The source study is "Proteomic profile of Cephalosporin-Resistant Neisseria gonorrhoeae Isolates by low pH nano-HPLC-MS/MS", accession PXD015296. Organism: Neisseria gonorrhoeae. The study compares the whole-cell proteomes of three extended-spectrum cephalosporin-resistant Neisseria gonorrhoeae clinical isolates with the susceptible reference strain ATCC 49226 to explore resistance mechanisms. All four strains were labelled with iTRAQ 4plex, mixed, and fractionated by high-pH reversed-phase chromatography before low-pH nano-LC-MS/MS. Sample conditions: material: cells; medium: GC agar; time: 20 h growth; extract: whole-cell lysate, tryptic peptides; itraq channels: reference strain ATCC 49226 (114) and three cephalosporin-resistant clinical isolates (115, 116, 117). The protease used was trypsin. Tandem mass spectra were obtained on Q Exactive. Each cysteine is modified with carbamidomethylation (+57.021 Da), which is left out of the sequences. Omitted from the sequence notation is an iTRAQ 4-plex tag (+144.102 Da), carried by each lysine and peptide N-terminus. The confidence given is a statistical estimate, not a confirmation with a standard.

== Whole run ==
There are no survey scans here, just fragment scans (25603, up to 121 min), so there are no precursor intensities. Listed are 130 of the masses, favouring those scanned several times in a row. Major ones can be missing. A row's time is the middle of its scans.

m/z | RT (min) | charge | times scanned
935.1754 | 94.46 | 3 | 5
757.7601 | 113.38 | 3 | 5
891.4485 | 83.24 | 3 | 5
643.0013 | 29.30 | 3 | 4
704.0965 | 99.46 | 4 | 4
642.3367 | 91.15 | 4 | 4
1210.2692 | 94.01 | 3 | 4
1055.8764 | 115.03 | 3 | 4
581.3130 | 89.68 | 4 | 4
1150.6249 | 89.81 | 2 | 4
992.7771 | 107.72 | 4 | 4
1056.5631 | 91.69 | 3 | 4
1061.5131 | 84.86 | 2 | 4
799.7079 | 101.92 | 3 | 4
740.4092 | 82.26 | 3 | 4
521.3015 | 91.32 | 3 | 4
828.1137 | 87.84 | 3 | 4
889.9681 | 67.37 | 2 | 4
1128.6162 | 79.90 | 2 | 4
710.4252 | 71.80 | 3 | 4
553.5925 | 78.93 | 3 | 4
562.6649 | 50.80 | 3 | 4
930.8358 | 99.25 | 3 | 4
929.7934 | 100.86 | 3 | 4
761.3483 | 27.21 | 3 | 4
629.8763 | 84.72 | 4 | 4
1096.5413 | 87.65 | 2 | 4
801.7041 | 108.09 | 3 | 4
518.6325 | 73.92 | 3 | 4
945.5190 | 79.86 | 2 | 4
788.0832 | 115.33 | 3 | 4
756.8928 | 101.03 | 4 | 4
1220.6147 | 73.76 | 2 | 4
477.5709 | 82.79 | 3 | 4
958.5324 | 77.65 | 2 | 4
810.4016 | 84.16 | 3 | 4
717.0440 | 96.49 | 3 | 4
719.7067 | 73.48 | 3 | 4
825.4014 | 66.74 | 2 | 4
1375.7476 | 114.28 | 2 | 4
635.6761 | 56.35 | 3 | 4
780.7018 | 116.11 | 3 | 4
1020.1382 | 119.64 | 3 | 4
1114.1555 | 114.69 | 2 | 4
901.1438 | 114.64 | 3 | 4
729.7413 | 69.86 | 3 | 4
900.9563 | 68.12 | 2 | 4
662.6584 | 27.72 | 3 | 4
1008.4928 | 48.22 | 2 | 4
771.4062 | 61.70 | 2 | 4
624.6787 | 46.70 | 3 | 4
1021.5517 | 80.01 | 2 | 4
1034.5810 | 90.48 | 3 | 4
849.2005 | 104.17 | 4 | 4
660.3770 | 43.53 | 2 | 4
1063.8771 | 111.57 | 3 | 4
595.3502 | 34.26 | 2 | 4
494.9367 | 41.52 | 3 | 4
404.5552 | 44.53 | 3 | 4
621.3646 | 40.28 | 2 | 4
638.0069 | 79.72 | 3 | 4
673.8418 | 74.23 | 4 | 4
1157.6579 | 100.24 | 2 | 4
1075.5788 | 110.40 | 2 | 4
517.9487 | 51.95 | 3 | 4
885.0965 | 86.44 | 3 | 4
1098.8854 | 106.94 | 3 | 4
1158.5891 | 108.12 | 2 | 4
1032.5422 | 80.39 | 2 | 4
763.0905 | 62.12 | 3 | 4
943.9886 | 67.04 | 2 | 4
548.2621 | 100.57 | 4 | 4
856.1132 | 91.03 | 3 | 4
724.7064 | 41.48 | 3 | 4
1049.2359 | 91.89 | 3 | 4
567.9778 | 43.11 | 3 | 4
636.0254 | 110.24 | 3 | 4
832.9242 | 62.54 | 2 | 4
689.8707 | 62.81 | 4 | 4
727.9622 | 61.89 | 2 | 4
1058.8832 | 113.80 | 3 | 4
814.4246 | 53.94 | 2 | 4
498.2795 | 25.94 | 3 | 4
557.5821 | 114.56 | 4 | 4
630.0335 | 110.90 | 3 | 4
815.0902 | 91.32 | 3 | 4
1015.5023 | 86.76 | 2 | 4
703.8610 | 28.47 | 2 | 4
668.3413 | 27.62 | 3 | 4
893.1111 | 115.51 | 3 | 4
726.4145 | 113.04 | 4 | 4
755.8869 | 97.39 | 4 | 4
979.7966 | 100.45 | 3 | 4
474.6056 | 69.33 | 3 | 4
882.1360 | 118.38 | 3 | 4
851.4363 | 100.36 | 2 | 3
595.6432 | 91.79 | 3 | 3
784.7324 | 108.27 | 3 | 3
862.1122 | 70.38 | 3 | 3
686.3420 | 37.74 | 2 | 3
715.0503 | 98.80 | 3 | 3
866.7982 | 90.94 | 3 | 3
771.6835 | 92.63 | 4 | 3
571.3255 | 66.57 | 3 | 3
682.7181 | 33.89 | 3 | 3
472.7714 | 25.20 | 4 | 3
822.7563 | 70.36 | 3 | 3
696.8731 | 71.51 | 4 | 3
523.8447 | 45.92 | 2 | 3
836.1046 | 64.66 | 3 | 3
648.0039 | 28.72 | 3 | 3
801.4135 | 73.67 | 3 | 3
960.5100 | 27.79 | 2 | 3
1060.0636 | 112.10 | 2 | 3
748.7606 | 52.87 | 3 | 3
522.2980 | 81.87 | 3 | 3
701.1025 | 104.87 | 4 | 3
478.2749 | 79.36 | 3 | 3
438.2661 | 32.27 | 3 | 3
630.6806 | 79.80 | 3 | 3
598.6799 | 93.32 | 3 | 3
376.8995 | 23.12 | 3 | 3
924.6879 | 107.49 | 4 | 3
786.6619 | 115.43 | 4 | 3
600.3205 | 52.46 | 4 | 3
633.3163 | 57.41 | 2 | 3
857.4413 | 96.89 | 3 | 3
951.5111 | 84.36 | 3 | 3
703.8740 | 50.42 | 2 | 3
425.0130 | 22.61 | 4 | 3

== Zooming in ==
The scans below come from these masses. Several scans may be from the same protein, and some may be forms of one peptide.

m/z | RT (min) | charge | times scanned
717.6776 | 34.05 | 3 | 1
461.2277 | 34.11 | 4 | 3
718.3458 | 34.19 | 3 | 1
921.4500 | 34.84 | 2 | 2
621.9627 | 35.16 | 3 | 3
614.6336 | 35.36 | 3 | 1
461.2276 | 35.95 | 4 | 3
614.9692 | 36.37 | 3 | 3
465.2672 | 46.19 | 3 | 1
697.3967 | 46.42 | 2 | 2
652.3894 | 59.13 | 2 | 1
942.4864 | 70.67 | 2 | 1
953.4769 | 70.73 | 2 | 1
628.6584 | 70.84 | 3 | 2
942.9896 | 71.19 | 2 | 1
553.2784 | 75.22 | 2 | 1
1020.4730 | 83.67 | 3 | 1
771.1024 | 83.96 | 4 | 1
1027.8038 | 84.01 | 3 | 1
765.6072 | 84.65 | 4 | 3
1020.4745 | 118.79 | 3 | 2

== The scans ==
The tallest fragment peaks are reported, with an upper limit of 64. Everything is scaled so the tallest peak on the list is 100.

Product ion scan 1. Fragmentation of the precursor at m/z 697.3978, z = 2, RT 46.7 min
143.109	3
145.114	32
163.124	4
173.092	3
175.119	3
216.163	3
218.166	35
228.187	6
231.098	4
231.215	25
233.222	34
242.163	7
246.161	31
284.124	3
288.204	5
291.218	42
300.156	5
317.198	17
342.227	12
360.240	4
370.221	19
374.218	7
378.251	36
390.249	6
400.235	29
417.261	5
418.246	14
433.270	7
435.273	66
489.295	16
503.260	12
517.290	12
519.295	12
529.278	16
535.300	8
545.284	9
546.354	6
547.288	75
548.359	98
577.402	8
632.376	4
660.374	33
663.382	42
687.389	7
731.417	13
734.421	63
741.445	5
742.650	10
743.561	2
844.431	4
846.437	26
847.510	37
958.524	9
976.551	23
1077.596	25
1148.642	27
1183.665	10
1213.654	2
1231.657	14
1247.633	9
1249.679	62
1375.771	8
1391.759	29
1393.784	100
Leading candidate: TATEIADLGSK
Confidence: 0.90
Source protein: Major outer membrane protein P.IA (porA, P05430)
Peak annotations:
291.218  y(1)
378.251  y(2)
435.273  y(3)
548.359  y(4)
663.382  y(5)
734.421  y(6)
847.510  y(7)
976.551  y(8)
1077.596  y(9)
1148.642  y(10)
246.161  b(1)
317.198  b(2)
418.246  b(3)
547.288  b(4)
660.374  b(5)
731.417  b(6)
846.437  b(7)
360.240  y(2)-H2O
417.261  y(3)-H2O
400.235  b(3)-H2O
529.278  b(4)-H2O
218.166  a(1)
390.249  a(3)
519.295  a(4)
632.376  a(5)
1393.784  parent
173.092  internal AT
231.098  internal TE
300.156  internal IAD

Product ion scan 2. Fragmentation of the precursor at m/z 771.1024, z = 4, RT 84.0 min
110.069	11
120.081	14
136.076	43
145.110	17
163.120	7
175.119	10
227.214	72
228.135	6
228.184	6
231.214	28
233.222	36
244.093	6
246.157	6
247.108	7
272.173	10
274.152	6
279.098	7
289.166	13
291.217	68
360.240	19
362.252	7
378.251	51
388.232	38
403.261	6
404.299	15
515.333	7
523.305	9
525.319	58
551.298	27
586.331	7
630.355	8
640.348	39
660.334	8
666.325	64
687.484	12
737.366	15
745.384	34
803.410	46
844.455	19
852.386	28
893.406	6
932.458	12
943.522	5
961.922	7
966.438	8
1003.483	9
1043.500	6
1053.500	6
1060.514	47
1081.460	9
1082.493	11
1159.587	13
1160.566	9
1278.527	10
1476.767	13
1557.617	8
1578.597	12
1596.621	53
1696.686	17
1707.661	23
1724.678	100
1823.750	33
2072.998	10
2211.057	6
Leading candidate: GSVYDADNDNTYDQVVVGAEYDFSK with a sodium ion in place of a proton (+21.982 Da) (unlocalised)
Confidence: 0.90
Source protein: Major outer membrane protein P.IA (porA, P05430)
Peak annotations:
291.217  y(1)
378.251  y(2)
525.319  y(3)
640.348  y(4)
803.410  y(5)
932.458  y(6)
1003.483  y(7)
1060.514  y(8)
1159.587  y(9)
289.166  b(2)
388.232  b(3)
551.298  b(4)
666.325  b(5)
737.366  b(6)
852.386  b(7)
966.438  b(8)
1081.460  b(9)
1596.621  b(13)
1724.678  b(14)
1823.750  b(15)
1043.500  y(8)-NH3
1278.527  b(11)-H2O
1578.597  b(13)-H2O
1707.661  b(14)-NH3
360.240  a(3)
523.305  a(4)
1696.686  a(14)
228.135  internal QV
279.098  internal YD
120.081  imm. F
136.076  imm. Y
145.110  tag ion

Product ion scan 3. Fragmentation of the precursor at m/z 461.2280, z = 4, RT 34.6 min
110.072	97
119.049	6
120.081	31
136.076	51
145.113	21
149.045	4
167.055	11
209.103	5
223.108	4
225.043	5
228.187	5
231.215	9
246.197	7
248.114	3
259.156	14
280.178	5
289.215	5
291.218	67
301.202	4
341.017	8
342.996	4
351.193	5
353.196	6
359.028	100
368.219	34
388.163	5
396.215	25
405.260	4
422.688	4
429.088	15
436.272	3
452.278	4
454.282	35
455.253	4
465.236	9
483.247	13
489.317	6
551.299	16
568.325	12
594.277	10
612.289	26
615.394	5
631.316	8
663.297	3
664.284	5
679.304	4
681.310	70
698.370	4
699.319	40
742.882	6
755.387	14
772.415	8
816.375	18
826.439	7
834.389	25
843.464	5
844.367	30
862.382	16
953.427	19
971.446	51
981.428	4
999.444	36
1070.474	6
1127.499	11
Leading candidate: NHSESYHAGFNYK
Confidence: 0.99
Source protein: Major outer membrane protein P.IA (porA, P05430)
Peak annotations:
291.218  y(1)
454.282  y(2)
568.325  y(3)
772.415  y(5)
843.464  y(6)
259.156  b(1)
396.215  b(2)
483.247  b(3)
612.289  b(4)
699.319  b(5)
862.382  b(6)
999.444  b(7)
1070.474  b(8)
1127.499  b(9)
436.272  y(2)-H2O
551.299  y(3)-NH3
698.370  y(4)-NH3
755.387  y(5)-NH3
826.439  y(6)-NH3
465.236  b(3)-H2O
594.277  b(4)-H2O
681.310  b(5)-H2O
844.367  b(6)-H2O
422.688  b(6)-H2O^2
981.428  b(7)-H2O
368.219  a(2)
455.253  a(3)
834.389  a(6)
971.446  a(7)
209.103  internal HA
388.163  internal SYH
110.072  imm. H
120.081  imm. F
136.076  imm. Y

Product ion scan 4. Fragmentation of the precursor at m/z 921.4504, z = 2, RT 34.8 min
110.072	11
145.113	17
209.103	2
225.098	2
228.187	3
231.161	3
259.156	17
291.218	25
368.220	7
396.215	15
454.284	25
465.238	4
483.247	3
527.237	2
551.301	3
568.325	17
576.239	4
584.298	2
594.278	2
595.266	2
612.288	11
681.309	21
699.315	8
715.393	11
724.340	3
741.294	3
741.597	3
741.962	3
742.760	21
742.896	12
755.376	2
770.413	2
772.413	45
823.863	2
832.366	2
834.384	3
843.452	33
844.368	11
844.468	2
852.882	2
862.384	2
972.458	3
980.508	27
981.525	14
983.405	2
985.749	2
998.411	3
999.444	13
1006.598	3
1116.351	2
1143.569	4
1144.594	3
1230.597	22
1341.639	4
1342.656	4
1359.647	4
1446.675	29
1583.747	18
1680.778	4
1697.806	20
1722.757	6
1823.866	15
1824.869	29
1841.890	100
The same neutral mass as scan 3, in a different charge state and at about the same time. The peaks in common include scan 3's b(5), b(6), b(7), y(1), y(2), y(3), y(5) and y(6).
Leading candidate: NHSESYHAGFNYK
Confidence: 0.90
Source protein: Major outer membrane protein P.IA (porA, P05430)
Peak annotations:
291.218  y(1)
454.284  y(2)
568.325  y(3)
715.393  y(4)
772.413  y(5)
843.452  y(6)
980.508  y(7)
1143.569  y(8)
1230.597  y(9)
1359.647  y(10)
1446.675  y(11)
1583.747  y(12)
259.156  b(1)
396.215  b(2)
483.247  b(3)
612.288  b(4)
699.315  b(5)
862.384  b(6)
999.444  b(7)
551.301  y(3)-NH3
755.376  y(5)-NH3
1341.639  y(10)-H2O
465.238  b(3)-H2O
594.278  b(4)-H2O
595.266  b(4)-NH3
681.309  b(5)-H2O
844.368  b(6)-H2O
527.237  b(8)-NH3^2
231.161  a(1)
368.220  a(2)
584.298  a(4)
834.384  a(6)
1841.890  parent
209.103  internal HA
225.098  internal HS
110.072  imm. H

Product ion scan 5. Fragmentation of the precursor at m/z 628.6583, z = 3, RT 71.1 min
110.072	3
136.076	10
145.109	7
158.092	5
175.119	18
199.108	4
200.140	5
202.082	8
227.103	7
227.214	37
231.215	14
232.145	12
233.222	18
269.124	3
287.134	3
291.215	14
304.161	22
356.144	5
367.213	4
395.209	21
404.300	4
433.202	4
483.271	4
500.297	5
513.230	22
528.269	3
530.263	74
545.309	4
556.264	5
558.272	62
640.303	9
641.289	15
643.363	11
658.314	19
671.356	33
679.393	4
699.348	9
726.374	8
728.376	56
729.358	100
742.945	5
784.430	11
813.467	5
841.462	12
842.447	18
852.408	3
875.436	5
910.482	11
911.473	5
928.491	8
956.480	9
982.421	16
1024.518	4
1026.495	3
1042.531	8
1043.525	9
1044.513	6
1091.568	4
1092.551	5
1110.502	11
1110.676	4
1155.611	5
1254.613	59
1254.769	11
Leading candidate: SYYLGLSNIAQPEER
Confidence: 0.99
Source protein: Major outer membrane protein P.IA (porA, P05430)
Peak annotations:
175.119  y(1)
304.161  y(2)
433.202  y(3)
530.263  y(4)
658.314  y(5)
729.358  y(6)
842.447  y(7)
956.480  y(8)
1043.525  y(9)
232.145  b(1)
395.209  b(2)
558.272  b(3)
671.356  b(4)
728.376  b(5)
841.462  b(6)
928.491  b(7)
1042.531  b(8)
1155.611  b(9)
158.092  y(1)-NH3
287.134  y(2)-NH3
513.230  y(4)-NH3
640.303  y(5)-H2O
641.289  y(5)-NH3
1026.495  y(9)-NH3
910.482  b(7)-H2O
1024.518  b(8)-H2O
367.213  a(2)
643.363  a(4)
813.467  a(6)
199.108  internal PE-CO
202.082  internal SN
227.103  internal PE
356.144  internal PEE
136.076  imm. Y
145.109  tag ion

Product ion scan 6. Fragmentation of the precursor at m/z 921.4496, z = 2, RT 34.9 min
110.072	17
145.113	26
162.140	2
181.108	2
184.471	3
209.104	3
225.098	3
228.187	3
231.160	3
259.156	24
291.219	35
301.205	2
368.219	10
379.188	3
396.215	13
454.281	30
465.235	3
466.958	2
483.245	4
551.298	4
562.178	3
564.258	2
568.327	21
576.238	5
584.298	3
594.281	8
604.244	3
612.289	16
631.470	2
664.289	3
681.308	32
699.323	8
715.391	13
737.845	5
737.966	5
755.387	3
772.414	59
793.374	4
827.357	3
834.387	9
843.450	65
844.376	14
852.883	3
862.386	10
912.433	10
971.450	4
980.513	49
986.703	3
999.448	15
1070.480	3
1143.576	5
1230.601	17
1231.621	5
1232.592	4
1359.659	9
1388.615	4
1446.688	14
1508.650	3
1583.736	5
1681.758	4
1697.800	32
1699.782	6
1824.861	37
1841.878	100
Same precursor as scan 4 and at about the same time. Shared peaks include scan 4's y(5), y(6), y(7), y(8), y(9), y(10), y(11) and y(12).
Leading candidate: NHSESYHAGFNYK
Confidence: 0.90
Source protein: Major outer membrane protein P.IA (porA, P05430)
Peak annotations:
291.219  y(1)
454.281  y(2)
568.327  y(3)
715.391  y(4)
772.414  y(5)
843.450  y(6)
980.513  y(7)
1143.576  y(8)
1230.601  y(9)
1359.659  y(10)
1446.688  y(11)
1583.736  y(12)
259.156  b(1)
396.215  b(2)
483.245  b(3)
612.289  b(4)
699.323  b(5)
862.386  b(6)
999.448  b(7)
1070.480  b(8)
564.258  b(9)^2
1388.615  b(11)
551.298  y(3)-NH3
755.387  y(5)-NH3
379.188  b(2)-NH3
465.235  b(3)-H2O
594.281  b(4)-H2O
681.308  b(5)-H2O
844.376  b(6)-H2O
231.160  a(1)
368.219  a(2)
584.298  a(4)
834.387  a(6)
971.450  a(7)
912.433  parent-H2O^2
181.108  internal HA-CO
209.104  internal HA
225.098  internal HS
110.072  imm. H

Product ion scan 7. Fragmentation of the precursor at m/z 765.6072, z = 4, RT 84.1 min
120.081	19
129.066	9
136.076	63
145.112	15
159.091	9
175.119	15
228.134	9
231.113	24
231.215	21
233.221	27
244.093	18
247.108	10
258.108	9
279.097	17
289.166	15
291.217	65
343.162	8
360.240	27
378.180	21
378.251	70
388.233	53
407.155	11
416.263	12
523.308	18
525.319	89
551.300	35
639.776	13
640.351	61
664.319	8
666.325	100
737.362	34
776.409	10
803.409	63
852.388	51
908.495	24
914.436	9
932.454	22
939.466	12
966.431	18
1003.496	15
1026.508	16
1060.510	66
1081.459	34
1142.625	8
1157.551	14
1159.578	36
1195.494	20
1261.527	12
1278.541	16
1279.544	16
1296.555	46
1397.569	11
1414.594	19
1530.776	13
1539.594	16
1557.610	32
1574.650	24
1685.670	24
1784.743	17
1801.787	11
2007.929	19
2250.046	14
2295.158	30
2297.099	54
Against scan 2, this peptide measures about 21.98 Da lighter. Recurring here: scan 2's y(2), y(3), y(4), y(5), y(6), y(7), y(8) and y(9). Shifted by that mass: scan 2's b(13) to 1574.650, b(15) to 1801.787.
Leading candidate: GSVYDADNDNTYDQVVVGAEYDFSK
Confidence: 0.99
Source protein: Major outer membrane protein P.IA (porA, P05430)
Peak annotations:
291.217  y(1)
378.251  y(2)
525.319  y(3)
640.351  y(4)
803.409  y(5)
932.454  y(6)
1003.496  y(7)
1060.510  y(8)
1159.578  y(9)
289.166  b(2)
388.233  b(3)
551.300  b(4)
666.325  b(5)
737.362  b(6)
852.388  b(7)
966.431  b(8)
1081.459  b(9)
1195.494  b(10)
1296.555  b(11)
1574.650  b(13)
1801.787  b(15)
914.436  y(6)-H2O
1278.541  b(11)-H2O
1279.544  b(11)-NH3
1557.610  b(13)-NH3
1685.670  b(14)-NH3
1784.743  b(15)-NH3
360.240  a(3)
129.066  internal GA
228.134  internal QV
244.093  internal DQ
258.108  internal GAE
279.097  internal YD
343.162  internal DQV
407.155  internal YDQ
120.081  imm. F
136.076  imm. Y
145.112  tag ion

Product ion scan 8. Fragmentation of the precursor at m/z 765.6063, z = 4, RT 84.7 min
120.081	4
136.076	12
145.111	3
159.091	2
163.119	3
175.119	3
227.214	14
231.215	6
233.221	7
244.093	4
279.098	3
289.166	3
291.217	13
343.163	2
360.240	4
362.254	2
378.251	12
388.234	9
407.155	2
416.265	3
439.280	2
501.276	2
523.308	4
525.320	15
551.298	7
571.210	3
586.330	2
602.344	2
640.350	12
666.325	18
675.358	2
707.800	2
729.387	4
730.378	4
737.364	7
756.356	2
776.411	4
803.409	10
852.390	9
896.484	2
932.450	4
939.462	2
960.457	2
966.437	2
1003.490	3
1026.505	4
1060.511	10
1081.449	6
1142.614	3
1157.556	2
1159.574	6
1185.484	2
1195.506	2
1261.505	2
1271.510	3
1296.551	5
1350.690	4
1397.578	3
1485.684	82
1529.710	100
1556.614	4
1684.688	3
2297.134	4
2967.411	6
Same precursor as scan 7. Shared peaks include scan 7's y(2), y(3), y(4), y(5), y(6), y(7), y(8) and y(9).
Leading candidate: GSVYDADNDNTYDQVVVGAEYDFSK
Confidence: 0.99
Source protein: Major outer membrane protein P.IA (porA, P05430)
Peak annotations:
291.217  y(1)
378.251  y(2)
525.320  y(3)
640.350  y(4)
803.409  y(5)
932.450  y(6)
1003.490  y(7)
1060.511  y(8)
1159.574  y(9)
289.166  b(2)
388.234  b(3)
551.298  b(4)
666.325  b(5)
737.364  b(6)
852.390  b(7)
966.437  b(8)
1081.449  b(9)
1195.506  b(10)
1296.551  b(11)
1684.688  b(14)-H2O
360.240  a(3)
343.163  internal DQV
120.081  imm. F
136.076  imm. Y
145.111  tag ion

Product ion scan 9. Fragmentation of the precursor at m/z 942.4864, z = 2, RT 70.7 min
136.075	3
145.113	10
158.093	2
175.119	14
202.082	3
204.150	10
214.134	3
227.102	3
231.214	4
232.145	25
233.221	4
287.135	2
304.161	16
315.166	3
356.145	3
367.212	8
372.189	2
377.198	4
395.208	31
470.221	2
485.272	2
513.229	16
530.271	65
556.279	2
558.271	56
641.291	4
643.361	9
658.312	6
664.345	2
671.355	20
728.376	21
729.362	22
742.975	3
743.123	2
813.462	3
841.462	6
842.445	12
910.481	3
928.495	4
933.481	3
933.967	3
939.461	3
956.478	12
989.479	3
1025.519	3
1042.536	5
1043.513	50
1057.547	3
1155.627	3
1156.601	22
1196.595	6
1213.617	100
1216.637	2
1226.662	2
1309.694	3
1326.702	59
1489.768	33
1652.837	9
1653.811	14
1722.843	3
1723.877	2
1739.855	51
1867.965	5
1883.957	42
Same neutral mass as scan 5, at another charge and at about the same time. Recurring here: scan 5's b(9), y(1), y(2), y(5), y(6), y(7), y(8) and y(9).
Leading candidate: SYYLGLSNIAQPEER
Confidence: 0.99
Source protein: Major outer membrane protein P.IA (porA, P05430)
Peak annotations:
175.119  y(1)
304.161  y(2)
658.312  y(5)
729.362  y(6)
842.445  y(7)
956.478  y(8)
1043.513  y(9)
1156.601  y(10)
1213.617  y(11)
1326.702  y(12)
1489.768  y(13)
1652.837  y(14)
232.145  b(1)
395.208  b(2)
558.271  b(3)
671.355  b(4)
728.376  b(5)
841.462  b(6)
928.495  b(7)
1042.536  b(8)
1155.627  b(9)
1226.662  b(10)
158.093  y(1)-NH3
287.135  y(2)-NH3
513.229  y(4)-NH3
641.291  y(5)-NH3
939.461  y(8)-NH3
1196.595  y(11)-NH3
1309.694  y(12)-NH3
377.198  b(2)-H2O
910.481  b(7)-H2O
1025.519  b(8)-NH3
204.150  a(1)
367.212  a(2)
530.271  a(3)
643.361  a(4)
813.462  a(6)
933.481  parent-H2O^2
933.967  parent-NH3^2
202.082  internal SN
227.102  internal PE
315.166  internal LSN
356.145  internal PEE
372.189  internal GLSN
136.075  imm. Y

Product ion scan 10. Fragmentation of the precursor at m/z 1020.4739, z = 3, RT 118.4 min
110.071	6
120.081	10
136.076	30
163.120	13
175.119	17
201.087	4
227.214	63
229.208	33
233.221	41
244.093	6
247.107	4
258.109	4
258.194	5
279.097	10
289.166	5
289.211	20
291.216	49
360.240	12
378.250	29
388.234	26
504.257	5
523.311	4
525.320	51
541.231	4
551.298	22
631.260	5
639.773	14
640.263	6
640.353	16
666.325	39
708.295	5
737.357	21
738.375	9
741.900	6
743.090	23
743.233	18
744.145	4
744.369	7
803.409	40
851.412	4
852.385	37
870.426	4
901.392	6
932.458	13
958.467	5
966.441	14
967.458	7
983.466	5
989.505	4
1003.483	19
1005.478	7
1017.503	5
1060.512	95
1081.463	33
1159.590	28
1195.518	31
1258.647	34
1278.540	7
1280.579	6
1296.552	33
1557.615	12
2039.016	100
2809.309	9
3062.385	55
Same neutral mass as scan 7, at another charge, but 34 min later. Shared peaks include scan 7's y(2), y(3), y(4), y(5), y(6), y(7), y(8) and y(9).
Leading candidate: GSVYDADNDNTYDQVVVGAEYDFSK
Confidence: 0.99
Source protein: Major outer membrane protein P.IA (porA, P05430)
Peak annotations:
291.216  y(1)
378.250  y(2)
525.320  y(3)
640.353  y(4)
803.409  y(5)
932.458  y(6)
1003.483  y(7)
1060.512  y(8)
1159.590  y(9)
1258.647  y(10)
289.166  b(2)
388.234  b(3)
551.298  b(4)
666.325  b(5)
737.357  b(6)
852.385  b(7)
966.441  b(8)
1081.463  b(9)
1195.518  b(10)
1296.552  b(11)
1278.540  b(11)-H2O
1557.615  b(13)-NH3
360.240  a(3)
201.087  internal AE
244.093  internal DQ
258.109  internal GAE
279.097  internal YD
120.081  imm. F
136.076  imm. Y

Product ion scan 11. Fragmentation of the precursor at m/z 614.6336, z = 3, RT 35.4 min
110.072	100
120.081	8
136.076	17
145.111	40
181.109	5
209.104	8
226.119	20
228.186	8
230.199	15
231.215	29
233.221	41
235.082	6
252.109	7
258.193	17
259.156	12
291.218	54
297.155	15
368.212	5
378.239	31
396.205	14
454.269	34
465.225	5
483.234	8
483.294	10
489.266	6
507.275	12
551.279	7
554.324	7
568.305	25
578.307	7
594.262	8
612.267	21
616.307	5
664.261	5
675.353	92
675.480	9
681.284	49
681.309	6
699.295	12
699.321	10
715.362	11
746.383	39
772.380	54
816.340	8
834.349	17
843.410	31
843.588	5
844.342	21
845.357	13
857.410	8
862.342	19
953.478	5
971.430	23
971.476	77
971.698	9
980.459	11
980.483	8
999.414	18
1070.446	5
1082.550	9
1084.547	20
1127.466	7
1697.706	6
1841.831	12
The same neutral mass as scan 3, at another charge. Recurring here: scan 3's b(1), b(2), b(5) and y(1).
Leading candidate: NHSESYHAGFNYK
Confidence: 0.98
Source protein: Major outer membrane protein P.IA (porA, P05430)
Peak annotations:
291.218  y(1)
454.269  y(2)
980.483  y(7)
259.156  b(1)
396.205  b(2)
483.234  b(3)
699.321  b(5)
465.225  b(3)-H2O
594.262  b(4)-H2O
681.309  b(5)-H2O
845.357  b(6)-NH3
368.212  a(2)
110.072  imm. H
120.081  imm. F
136.076  imm. Y

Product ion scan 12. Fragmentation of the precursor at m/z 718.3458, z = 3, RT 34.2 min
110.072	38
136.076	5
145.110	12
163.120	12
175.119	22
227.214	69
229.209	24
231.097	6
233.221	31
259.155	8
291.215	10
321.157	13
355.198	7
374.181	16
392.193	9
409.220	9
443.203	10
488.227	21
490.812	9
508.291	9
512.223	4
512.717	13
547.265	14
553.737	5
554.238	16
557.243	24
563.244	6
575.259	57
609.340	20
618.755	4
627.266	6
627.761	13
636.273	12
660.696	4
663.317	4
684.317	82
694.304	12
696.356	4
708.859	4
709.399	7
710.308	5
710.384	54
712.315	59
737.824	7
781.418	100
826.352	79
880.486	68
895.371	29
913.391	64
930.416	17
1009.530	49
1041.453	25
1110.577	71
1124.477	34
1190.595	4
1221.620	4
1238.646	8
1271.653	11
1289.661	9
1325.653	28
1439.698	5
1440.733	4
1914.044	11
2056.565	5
Leading candidate: NDNSHNSQTEVATTVAYR via the M+2 peak
Confidence: 0.99
Source protein: a variant or close relative of Major outer membrane protein P.IA (porA, P05430)
Peak annotations:
175.119  y(1)
409.220  y(3)
508.291  y(4)
609.340  y(5)
710.384  y(6)
781.418  y(7)
880.486  y(8)
1009.530  y(9)
1110.577  y(10)
1238.646  y(11)
1325.653  y(12)
1439.698  y(13)
259.155  b(1)
374.181  b(2)
488.227  b(3)
575.259  b(4)
712.315  b(5)
826.352  b(6)
913.391  b(7)
1041.453  b(8)
636.273  b(10)^2
321.157  y(2)-NH3
392.193  y(3)-NH3
1221.620  y(11)-NH3
557.243  b(4)-H2O
694.304  b(5)-H2O
895.371  b(7)-H2O
512.223  b(8)-H2O^2
512.717  b(8)-NH3^2
1124.477  b(9)-H2O
563.244  b(9)-NH3^2
627.266  b(10)-H2O^2
627.761  b(10)-NH3^2
684.317  a(5)
231.097  internal TE
110.072  imm. H
136.076  imm. Y
145.110  tag ion

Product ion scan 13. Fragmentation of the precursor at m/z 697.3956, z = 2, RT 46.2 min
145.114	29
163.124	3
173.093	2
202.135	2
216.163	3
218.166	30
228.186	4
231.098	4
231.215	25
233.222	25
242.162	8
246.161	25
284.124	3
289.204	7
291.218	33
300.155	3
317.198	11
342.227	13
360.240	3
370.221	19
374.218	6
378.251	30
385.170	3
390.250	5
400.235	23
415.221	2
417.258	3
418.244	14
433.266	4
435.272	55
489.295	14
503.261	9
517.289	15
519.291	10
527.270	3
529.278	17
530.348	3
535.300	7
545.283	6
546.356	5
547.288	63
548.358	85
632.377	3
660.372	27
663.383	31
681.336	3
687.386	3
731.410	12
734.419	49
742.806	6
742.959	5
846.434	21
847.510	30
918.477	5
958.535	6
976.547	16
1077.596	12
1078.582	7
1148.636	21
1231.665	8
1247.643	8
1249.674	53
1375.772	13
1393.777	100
Same precursor as scan 1. Recurring here: that scan's y(3), y(4), y(5), y(6), y(7), y(8), y(9) and y(10).
Leading candidate: TATEIADLGSK
Confidence: 0.99
Source protein: Major outer membrane protein P.IA (porA, P05430)
Peak annotations:
291.218  y(1)
378.251  y(2)
435.272  y(3)
548.358  y(4)
663.383  y(5)
734.419  y(6)
847.510  y(7)
976.547  y(8)
1077.596  y(9)
1148.636  y(10)
246.161  b(1)
317.198  b(2)
418.244  b(3)
547.288  b(4)
660.372  b(5)
731.410  b(6)
846.434  b(7)
360.240  y(2)-H2O
417.258  y(3)-H2O
530.348  y(4)-H2O
958.535  y(8)-H2O
400.235  b(3)-H2O
529.278  b(4)-H2O
218.166  a(1)
289.204  a(2)
390.250  a(3)
519.291  a(4)
632.377  a(5)
173.093  internal AT
231.098  internal TE
300.155  internal IAD
415.221  internal ATEI

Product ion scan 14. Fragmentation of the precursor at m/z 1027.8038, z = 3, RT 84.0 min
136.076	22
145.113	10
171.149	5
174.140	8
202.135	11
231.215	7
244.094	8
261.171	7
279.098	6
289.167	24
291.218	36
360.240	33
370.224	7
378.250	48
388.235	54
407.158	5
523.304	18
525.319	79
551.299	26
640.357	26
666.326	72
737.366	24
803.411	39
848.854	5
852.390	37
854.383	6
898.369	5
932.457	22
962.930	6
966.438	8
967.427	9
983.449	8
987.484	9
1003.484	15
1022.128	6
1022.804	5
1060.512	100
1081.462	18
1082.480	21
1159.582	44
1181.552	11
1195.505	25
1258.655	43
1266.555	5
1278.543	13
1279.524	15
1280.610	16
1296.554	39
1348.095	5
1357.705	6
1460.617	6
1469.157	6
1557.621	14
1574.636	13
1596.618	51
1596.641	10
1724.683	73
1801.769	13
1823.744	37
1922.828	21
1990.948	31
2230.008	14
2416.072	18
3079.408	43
The same neutral mass as scan 2, at another charge and at about the same time. The peaks in common include scan 2's y(2), y(3), y(4), y(5), y(6), y(7), y(8) and y(9).
Leading candidate: GSVYDADNDNTYDQVVVGAEYDFSK, carrying a sodium ion in place of a proton (+21.982 Da) at an undetermined site
Confidence: 0.90
Source protein: Major outer membrane protein P.IA (porA, P05430)
Peak annotations:
291.218  y(1)
378.250  y(2)
525.319  y(3)
640.357  y(4)
803.411  y(5)
932.457  y(6)
1003.484  y(7)
1060.512  y(8)
1159.582  y(9)
1258.655  y(10)
1357.705  y(11)
2230.008  y(18)
2416.072  y(20)
202.135  b(1)
289.167  b(2)
388.235  b(3)
551.299  b(4)
666.326  b(5)
737.366  b(6)
852.390  b(7)
966.438  b(8)
1081.462  b(9)
1195.505  b(10)
1296.554  b(11)
1596.618  b(13)
1724.683  b(14)
1823.744  b(15)
1922.828  b(16)
370.224  b(3)-H2O
1278.543  b(11)-H2O
1279.524  b(11)-NH3
174.140  a(1)
261.171  a(2)
360.240  a(3)
523.304  a(4)
1022.128  parent-NH3^3
279.098  internal YD
136.076  imm. Y

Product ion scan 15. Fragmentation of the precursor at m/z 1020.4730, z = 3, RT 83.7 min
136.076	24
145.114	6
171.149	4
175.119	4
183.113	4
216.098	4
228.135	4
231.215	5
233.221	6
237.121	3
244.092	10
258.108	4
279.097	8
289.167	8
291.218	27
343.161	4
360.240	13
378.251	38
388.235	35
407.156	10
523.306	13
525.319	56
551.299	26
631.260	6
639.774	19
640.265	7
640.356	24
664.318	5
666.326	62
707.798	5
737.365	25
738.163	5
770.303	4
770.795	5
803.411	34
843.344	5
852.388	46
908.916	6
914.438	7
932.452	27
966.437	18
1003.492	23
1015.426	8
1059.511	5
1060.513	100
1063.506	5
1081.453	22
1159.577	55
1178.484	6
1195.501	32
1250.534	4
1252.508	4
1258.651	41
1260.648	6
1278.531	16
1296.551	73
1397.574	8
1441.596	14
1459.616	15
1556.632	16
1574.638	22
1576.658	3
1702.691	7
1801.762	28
The same neutral mass as scan 8, at another charge. Shared peaks include that scan's y(2), y(3), y(4), y(5), y(6), y(7), y(8) and y(9).
Leading candidate: GSVYDADNDNTYDQVVVGAEYDFSK
Confidence: 0.99
Source protein: Major outer membrane protein P.IA (porA, P05430)
Peak annotations:
291.218  y(1)
378.251  y(2)
525.319  y(3)
640.356  y(4)
803.411  y(5)
932.452  y(6)
1003.492  y(7)
1060.513  y(8)
1159.577  y(9)
1258.651  y(10)
289.167  b(2)
388.235  b(3)
551.299  b(4)
666.326  b(5)
737.365  b(6)
852.388  b(7)
966.437  b(8)
1081.453  b(9)
1195.501  b(10)
1296.551  b(11)
1459.616  b(12)
1574.638  b(13)
1702.691  b(14)
1801.762  b(15)
914.438  y(6)-H2O
1178.484  b(10)-NH3
1278.531  b(11)-H2O
1441.596  b(12)-H2O
1556.632  b(13)-H2O
360.240  a(3)
523.306  a(4)
216.098  internal NT
228.135  internal QV
244.092  internal DQ
258.108  internal GAE
279.097  internal YD
343.161  internal DQV
407.156  internal YDQ
136.076  imm. Y

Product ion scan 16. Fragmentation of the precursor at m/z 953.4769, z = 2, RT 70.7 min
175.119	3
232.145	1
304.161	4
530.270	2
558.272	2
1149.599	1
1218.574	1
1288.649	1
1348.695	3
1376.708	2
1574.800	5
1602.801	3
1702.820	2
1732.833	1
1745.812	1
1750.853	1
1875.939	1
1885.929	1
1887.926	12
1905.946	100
Leading candidate: SYYLGLSNIAQPEER with a sodium ion in place of a proton (+21.982 Da); the site is not settled
Confidence: 0.40
Source protein: Major outer membrane protein P.IA (porA, P05430), if the peptide is right
Peak annotations:
175.119  y(1)
304.161  y(2)
1348.695  y(12)
232.145  b(1)
558.272  b(3)
1602.801  b(13)
1218.574  y(11)-NH3
530.270  a(3)
1574.800  a(13)

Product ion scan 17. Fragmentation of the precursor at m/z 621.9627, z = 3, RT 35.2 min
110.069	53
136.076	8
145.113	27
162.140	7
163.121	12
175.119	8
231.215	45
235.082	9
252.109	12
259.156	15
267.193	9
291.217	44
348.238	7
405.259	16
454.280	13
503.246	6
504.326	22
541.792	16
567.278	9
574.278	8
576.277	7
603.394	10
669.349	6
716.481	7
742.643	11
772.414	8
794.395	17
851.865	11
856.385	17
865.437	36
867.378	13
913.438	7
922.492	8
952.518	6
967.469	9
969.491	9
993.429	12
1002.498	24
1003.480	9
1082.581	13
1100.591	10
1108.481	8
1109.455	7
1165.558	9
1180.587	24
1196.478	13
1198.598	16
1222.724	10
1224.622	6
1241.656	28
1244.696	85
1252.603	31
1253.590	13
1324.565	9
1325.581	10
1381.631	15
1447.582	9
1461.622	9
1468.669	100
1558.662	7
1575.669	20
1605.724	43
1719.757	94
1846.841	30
Leading candidate: none found

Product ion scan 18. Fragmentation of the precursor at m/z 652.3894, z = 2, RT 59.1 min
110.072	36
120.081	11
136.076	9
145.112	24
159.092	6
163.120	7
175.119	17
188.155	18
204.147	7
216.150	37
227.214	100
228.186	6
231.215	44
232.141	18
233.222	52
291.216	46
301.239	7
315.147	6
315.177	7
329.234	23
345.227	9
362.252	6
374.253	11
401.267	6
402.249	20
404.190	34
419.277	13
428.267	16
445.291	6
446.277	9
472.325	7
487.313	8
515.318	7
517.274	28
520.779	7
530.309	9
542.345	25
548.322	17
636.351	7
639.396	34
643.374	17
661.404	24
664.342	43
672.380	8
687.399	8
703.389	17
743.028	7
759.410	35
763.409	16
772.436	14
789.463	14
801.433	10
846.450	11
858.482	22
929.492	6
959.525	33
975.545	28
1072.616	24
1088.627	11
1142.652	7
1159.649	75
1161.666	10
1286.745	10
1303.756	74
Leading candidate: AIWQLEQK
Confidence: 0.90
Source protein: Major outer membrane protein P.IA (porA, P05430)
Peak annotations:
291.216  y(1)
419.277  y(2)
548.322  y(3)
661.404  y(4)
789.463  y(5)
975.545  y(6)
1088.627  y(7)
216.150  b(1)
329.234  b(2)
515.318  b(3)
643.374  b(4)
401.267  y(2)-H2O
402.249  y(2)-NH3
530.309  y(3)-H2O
772.436  y(5)-NH3
188.155  a(1)
301.239  a(2)
487.313  a(3)
159.092  imm. W
145.112  tag ion

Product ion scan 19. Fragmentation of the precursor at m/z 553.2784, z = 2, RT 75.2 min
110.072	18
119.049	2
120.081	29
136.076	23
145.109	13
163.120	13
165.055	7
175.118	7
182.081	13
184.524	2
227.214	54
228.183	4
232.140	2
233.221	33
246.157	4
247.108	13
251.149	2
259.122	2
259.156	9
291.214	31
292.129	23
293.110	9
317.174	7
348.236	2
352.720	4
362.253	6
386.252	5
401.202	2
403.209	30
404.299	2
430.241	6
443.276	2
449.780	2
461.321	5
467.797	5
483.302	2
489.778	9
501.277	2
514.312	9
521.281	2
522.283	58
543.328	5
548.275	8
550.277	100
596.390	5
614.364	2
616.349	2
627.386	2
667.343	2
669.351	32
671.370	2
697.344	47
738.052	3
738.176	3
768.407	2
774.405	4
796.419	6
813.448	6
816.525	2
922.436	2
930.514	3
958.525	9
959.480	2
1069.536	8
Leading candidate: NSGFFVQY
Confidence: 0.98
Source protein: Major outer membrane protein P.IA (porA, P05430)
Peak annotations:
182.081  y(1)
259.156  b(1)
403.209  b(3)
550.277  b(4)
697.344  b(5)
796.419  b(6)
292.129  y(2)-H2O
293.110  y(2)-NH3
522.283  a(4)
669.351  a(5)
120.081  imm. F
136.076  imm. Y
145.109  tag ion

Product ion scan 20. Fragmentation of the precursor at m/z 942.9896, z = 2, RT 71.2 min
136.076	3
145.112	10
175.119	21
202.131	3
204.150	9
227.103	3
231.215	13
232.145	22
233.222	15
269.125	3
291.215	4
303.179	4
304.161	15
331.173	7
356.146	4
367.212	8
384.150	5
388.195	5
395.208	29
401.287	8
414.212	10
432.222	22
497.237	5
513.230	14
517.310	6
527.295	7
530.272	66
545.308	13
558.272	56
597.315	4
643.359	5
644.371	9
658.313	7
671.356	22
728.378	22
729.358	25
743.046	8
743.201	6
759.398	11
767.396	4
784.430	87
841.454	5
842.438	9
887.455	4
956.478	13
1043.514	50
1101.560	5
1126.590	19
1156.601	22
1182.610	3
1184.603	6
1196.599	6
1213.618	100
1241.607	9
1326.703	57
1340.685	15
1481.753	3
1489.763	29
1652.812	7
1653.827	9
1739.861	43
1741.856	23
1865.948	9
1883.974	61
Leading candidate: SYYLGLSNIAQPEER via the M+1 peak
Confidence: 0.99
Source protein: Major outer membrane protein P.IA (porA, P05430)
Peak annotations:
175.119  y(1)
304.161  y(2)
658.313  y(5)
729.358  y(6)
842.438  y(7)
956.478  y(8)
1043.514  y(9)
1156.601  y(10)
1213.618  y(11)
1326.703  y(12)
1489.763  y(13)
1652.812  y(14)
232.145  b(1)
395.208  b(2)
558.272  b(3)
671.356  b(4)
728.378  b(5)
841.454  b(6)
513.230  y(4)-NH3
1196.599  y(11)-NH3
204.150  a(1)
367.212  a(2)
530.272  a(3)
643.359  a(4)
1883.974  parent
227.103  internal PE
356.146  internal PEE
497.237  internal YYLG
136.076  imm. Y
1653.827  y(14) 13C

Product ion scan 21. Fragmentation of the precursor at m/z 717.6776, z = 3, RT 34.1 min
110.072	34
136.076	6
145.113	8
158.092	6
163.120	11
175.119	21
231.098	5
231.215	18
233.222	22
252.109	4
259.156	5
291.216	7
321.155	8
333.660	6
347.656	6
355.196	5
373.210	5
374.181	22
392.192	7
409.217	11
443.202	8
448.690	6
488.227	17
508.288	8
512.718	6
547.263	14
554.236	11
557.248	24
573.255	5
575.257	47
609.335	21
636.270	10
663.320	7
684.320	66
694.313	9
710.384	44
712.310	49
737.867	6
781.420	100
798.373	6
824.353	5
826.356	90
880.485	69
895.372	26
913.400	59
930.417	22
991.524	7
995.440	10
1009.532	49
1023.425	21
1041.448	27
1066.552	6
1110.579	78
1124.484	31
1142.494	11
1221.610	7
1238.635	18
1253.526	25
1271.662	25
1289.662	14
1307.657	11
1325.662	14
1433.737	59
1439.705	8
Leading candidate: NDNSHNSQTEVATTVAYR
Confidence: 0.99
Source protein: a variant or close relative of Major outer membrane protein P.IA (porA, P05430)
Peak annotations:
175.119  y(1)
409.217  y(3)
508.288  y(4)
609.335  y(5)
710.384  y(6)
781.420  y(7)
880.485  y(8)
1009.532  y(9)
1110.579  y(10)
1238.635  y(11)
1325.662  y(12)
1439.705  y(13)
259.156  b(1)
374.181  b(2)
488.227  b(3)
575.257  b(4)
712.310  b(5)
826.356  b(6)
913.400  b(7)
1041.448  b(8)
1142.494  b(9)
636.270  b(10)^2
158.092  y(1)-NH3
321.155  y(2)-NH3
392.192  y(3)-NH3
991.524  y(9)-H2O
1221.610  y(11)-NH3
1307.657  y(12)-H2O
557.248  b(4)-H2O
694.313  b(5)-H2O
347.656  b(5)-H2O^2
895.372  b(7)-H2O
448.690  b(7)-NH3^2
1023.425  b(8)-H2O
512.718  b(8)-NH3^2
1124.484  b(9)-H2O
1253.526  b(10)-H2O
547.263  a(4)
684.320  a(5)
231.098  internal TE
252.109  internal HN
373.210  internal VATT
110.072  imm. H
136.076  imm. Y

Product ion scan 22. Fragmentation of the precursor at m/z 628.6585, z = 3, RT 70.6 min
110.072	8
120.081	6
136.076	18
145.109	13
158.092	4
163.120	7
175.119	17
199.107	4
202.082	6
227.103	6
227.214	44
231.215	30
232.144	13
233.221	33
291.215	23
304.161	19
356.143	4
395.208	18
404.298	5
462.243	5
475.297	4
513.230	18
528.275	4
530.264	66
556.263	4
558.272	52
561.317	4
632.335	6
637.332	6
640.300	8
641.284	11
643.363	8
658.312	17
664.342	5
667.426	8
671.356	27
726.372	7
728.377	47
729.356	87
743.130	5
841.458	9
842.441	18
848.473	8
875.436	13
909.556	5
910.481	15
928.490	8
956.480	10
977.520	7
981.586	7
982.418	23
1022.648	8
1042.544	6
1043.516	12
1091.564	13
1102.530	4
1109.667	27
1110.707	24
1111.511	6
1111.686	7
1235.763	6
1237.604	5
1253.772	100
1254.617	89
The same precursor as scan 5. The peaks in common include scan 5's y(1), y(2), y(4), y(5), y(6), y(7), y(8) and y(9).
Leading candidate: SYYLGLSNIAQPEER
Confidence: 0.99
Source protein: Major outer membrane protein P.IA (porA, P05430)
Peak annotations:
175.119  y(1)
304.161  y(2)
530.264  y(4)
658.312  y(5)
729.356  y(6)
842.441  y(7)
956.480  y(8)
1043.516  y(9)
232.144  b(1)
395.208  b(2)
558.272  b(3)
671.356  b(4)
728.377  b(5)
841.458  b(6)
928.490  b(7)
1042.544  b(8)
158.092  y(1)-NH3
513.230  y(4)-NH3
640.300  y(5)-H2O
641.284  y(5)-NH3
910.481  b(7)-H2O
643.363  a(4)
199.107  internal PE-CO
202.082  internal SN
227.103  internal PE
136.076  imm. Y
145.109  tag ion

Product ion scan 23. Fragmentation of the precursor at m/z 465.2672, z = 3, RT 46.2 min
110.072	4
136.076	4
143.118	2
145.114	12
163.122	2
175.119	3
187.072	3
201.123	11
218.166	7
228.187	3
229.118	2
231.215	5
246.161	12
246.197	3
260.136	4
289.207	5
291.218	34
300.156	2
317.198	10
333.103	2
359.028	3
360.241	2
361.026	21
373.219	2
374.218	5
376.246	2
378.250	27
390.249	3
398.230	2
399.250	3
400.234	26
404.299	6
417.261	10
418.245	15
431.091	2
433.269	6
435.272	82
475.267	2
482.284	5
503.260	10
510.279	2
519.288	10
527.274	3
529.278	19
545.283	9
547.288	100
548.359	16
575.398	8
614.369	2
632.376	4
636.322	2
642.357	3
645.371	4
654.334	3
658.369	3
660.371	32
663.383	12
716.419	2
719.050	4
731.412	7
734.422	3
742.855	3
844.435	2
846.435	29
The same neutral mass as scan 1, at another charge and at about the same time. Shared peaks include scan 1's b(6), b(7), y(1), y(2), y(3), y(4), y(5) and y(6).
Leading candidate: TATEIADLGSK
Confidence: 0.90
Source protein: Major outer membrane protein P.IA (porA, P05430)
Peak annotations:
291.218  y(1)
378.250  y(2)
435.272  y(3)
548.359  y(4)
663.383  y(5)
734.422  y(6)
246.161  b(1)
317.198  b(2)
418.245  b(3)
547.288  b(4)
660.371  b(5)
731.412  b(6)
846.435  b(7)
360.241  y(2)-H2O
417.261  y(3)-H2O
645.371  y(5)-H2O
716.419  y(6)-H2O
400.234  b(3)-H2O
529.278  b(4)-H2O
642.357  b(5)-H2O
218.166  a(1)
390.249  a(3)
632.376  a(5)
187.072  internal AD
201.123  internal DL-CO
229.118  internal DL
300.156  internal IAD

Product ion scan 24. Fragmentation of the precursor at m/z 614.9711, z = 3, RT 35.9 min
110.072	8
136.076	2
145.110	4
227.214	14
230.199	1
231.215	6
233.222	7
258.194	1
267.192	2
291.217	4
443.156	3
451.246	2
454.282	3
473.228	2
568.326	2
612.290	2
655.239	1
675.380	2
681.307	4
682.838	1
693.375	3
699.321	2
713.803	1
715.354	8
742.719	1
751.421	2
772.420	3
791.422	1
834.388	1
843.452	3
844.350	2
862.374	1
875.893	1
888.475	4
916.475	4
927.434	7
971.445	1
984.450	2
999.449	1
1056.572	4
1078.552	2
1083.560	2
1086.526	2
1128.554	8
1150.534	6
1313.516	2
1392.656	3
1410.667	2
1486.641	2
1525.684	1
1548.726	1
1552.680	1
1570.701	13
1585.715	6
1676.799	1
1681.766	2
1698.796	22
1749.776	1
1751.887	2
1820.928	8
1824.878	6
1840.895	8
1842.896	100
Leading candidate: NHSESYHAGFNYK via the M+1 peak
Confidence: 0.90
Source protein: Major outer membrane protein P.IA (porA, P05430)
Peak annotations:
291.217  y(1)
454.282  y(2)
568.326  y(3)
772.420  y(5)
843.452  y(6)
612.290  b(4)
699.321  b(5)
999.449  b(7)
681.307  b(5)-H2O
110.072  imm. H
136.076  imm. Y
145.110  tag ion

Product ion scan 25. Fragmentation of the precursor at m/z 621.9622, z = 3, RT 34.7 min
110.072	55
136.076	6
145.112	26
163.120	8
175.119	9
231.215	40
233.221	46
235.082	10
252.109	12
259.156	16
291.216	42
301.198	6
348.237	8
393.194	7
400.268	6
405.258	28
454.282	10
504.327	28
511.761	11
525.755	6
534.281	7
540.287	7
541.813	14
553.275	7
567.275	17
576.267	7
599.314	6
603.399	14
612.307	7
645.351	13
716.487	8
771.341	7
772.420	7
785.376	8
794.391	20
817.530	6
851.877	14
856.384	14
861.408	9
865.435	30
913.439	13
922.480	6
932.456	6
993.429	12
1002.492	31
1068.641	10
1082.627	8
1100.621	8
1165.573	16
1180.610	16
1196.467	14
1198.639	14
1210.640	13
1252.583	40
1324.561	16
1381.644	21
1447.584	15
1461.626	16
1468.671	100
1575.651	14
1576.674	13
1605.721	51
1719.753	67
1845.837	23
Leading candidate: none found

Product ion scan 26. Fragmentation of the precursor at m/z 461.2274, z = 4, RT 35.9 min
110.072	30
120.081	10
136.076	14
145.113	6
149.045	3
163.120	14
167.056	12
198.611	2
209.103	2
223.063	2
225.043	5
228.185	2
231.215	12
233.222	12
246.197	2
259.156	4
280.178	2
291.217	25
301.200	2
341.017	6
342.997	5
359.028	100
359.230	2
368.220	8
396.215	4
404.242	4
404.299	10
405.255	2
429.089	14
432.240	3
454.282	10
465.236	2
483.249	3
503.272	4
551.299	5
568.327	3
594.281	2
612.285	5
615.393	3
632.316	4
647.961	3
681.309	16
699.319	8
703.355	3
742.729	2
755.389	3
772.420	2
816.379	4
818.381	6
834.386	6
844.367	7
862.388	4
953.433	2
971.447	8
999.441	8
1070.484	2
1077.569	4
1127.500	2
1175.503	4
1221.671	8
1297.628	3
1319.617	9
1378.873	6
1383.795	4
The same neutral mass as scan 11, in a different charge state. Shared peaks include scan 11's b(1), b(2), b(5) and y(1).
Leading candidate: NHSESYHAGFNYK
Confidence: 0.99
Source protein: Major outer membrane protein P.IA (porA, P05430)
Peak annotations:
291.217  y(1)
454.282  y(2)
568.327  y(3)
772.420  y(5)
259.156  b(1)
396.215  b(2)
198.611  b(2)^2
483.249  b(3)
612.285  b(4)
699.319  b(5)
862.388  b(6)
999.441  b(7)
1070.484  b(8)
1127.500  b(9)
551.299  y(3)-NH3
755.389  y(5)-NH3
465.236  b(3)-H2O
594.281  b(4)-H2O
681.309  b(5)-H2O
844.367  b(6)-H2O
368.220  a(2)
971.447  a(7)
110.072  imm. H
120.081  imm. F
136.076  imm. Y

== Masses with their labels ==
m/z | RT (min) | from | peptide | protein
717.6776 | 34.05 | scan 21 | NDNSHNSQTEVATTVAYR | a variant or close relative of porA
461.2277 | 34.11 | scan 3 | NHSESYHAGFNYK | porA
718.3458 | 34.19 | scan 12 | NDNSHNSQTEVATTVAYR via the M+2 peak | a variant or close relative of porA
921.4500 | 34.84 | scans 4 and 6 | NHSESYHAGFNYK | porA
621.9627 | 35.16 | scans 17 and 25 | unknown | -
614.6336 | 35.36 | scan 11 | NHSESYHAGFNYK | porA
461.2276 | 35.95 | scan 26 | NHSESYHAGFNYK | porA
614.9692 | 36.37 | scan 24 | NHSESYHAGFNYK via the M+1 peak | porA
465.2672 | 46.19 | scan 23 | TATEIADLGSK | porA
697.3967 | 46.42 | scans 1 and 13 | TATEIADLGSK | porA
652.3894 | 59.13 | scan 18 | AIWQLEQK | porA
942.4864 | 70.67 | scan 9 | SYYLGLSNIAQPEER | porA
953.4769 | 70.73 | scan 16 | SYYLGLSNIAQPEER with a sodium ion in place of a proton (+21.982 Da) (unlocalised) (only a guess) | porA, if the peptide is right
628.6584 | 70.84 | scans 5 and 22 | SYYLGLSNIAQPEER | porA
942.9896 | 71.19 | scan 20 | SYYLGLSNIAQPEER via the M+1 peak | porA
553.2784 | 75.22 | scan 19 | NSGFFVQY | porA
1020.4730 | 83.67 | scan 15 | GSVYDADNDNTYDQVVVGAEYDFSK | porA
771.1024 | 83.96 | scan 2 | GSVYDADNDNTYDQVVVGAEYDFSK + a sodium ion in place of a proton (+21.982 Da) (site open) | porA
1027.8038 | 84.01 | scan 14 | GSVYDADNDNTYDQVVVGAEYDFSK plus a sodium ion in place of a proton (+21.982 Da), site not determined | porA
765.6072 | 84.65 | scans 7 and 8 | GSVYDADNDNTYDQVVVGAEYDFSK | porA
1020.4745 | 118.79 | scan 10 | GSVYDADNDNTYDQVVVGAEYDFSK | porA

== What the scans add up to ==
- Scans 1, 2, 3, 4, 5, 6, 7, 8, 9, 10, 11, 12, 13, 14, 15, 18, 19, 20, 21, 22, 23, 24 and 26: 7 peptides of Major outer membrane protein P.IA (porA, P05430) or of its close relatives. Scan 16 may belong here too.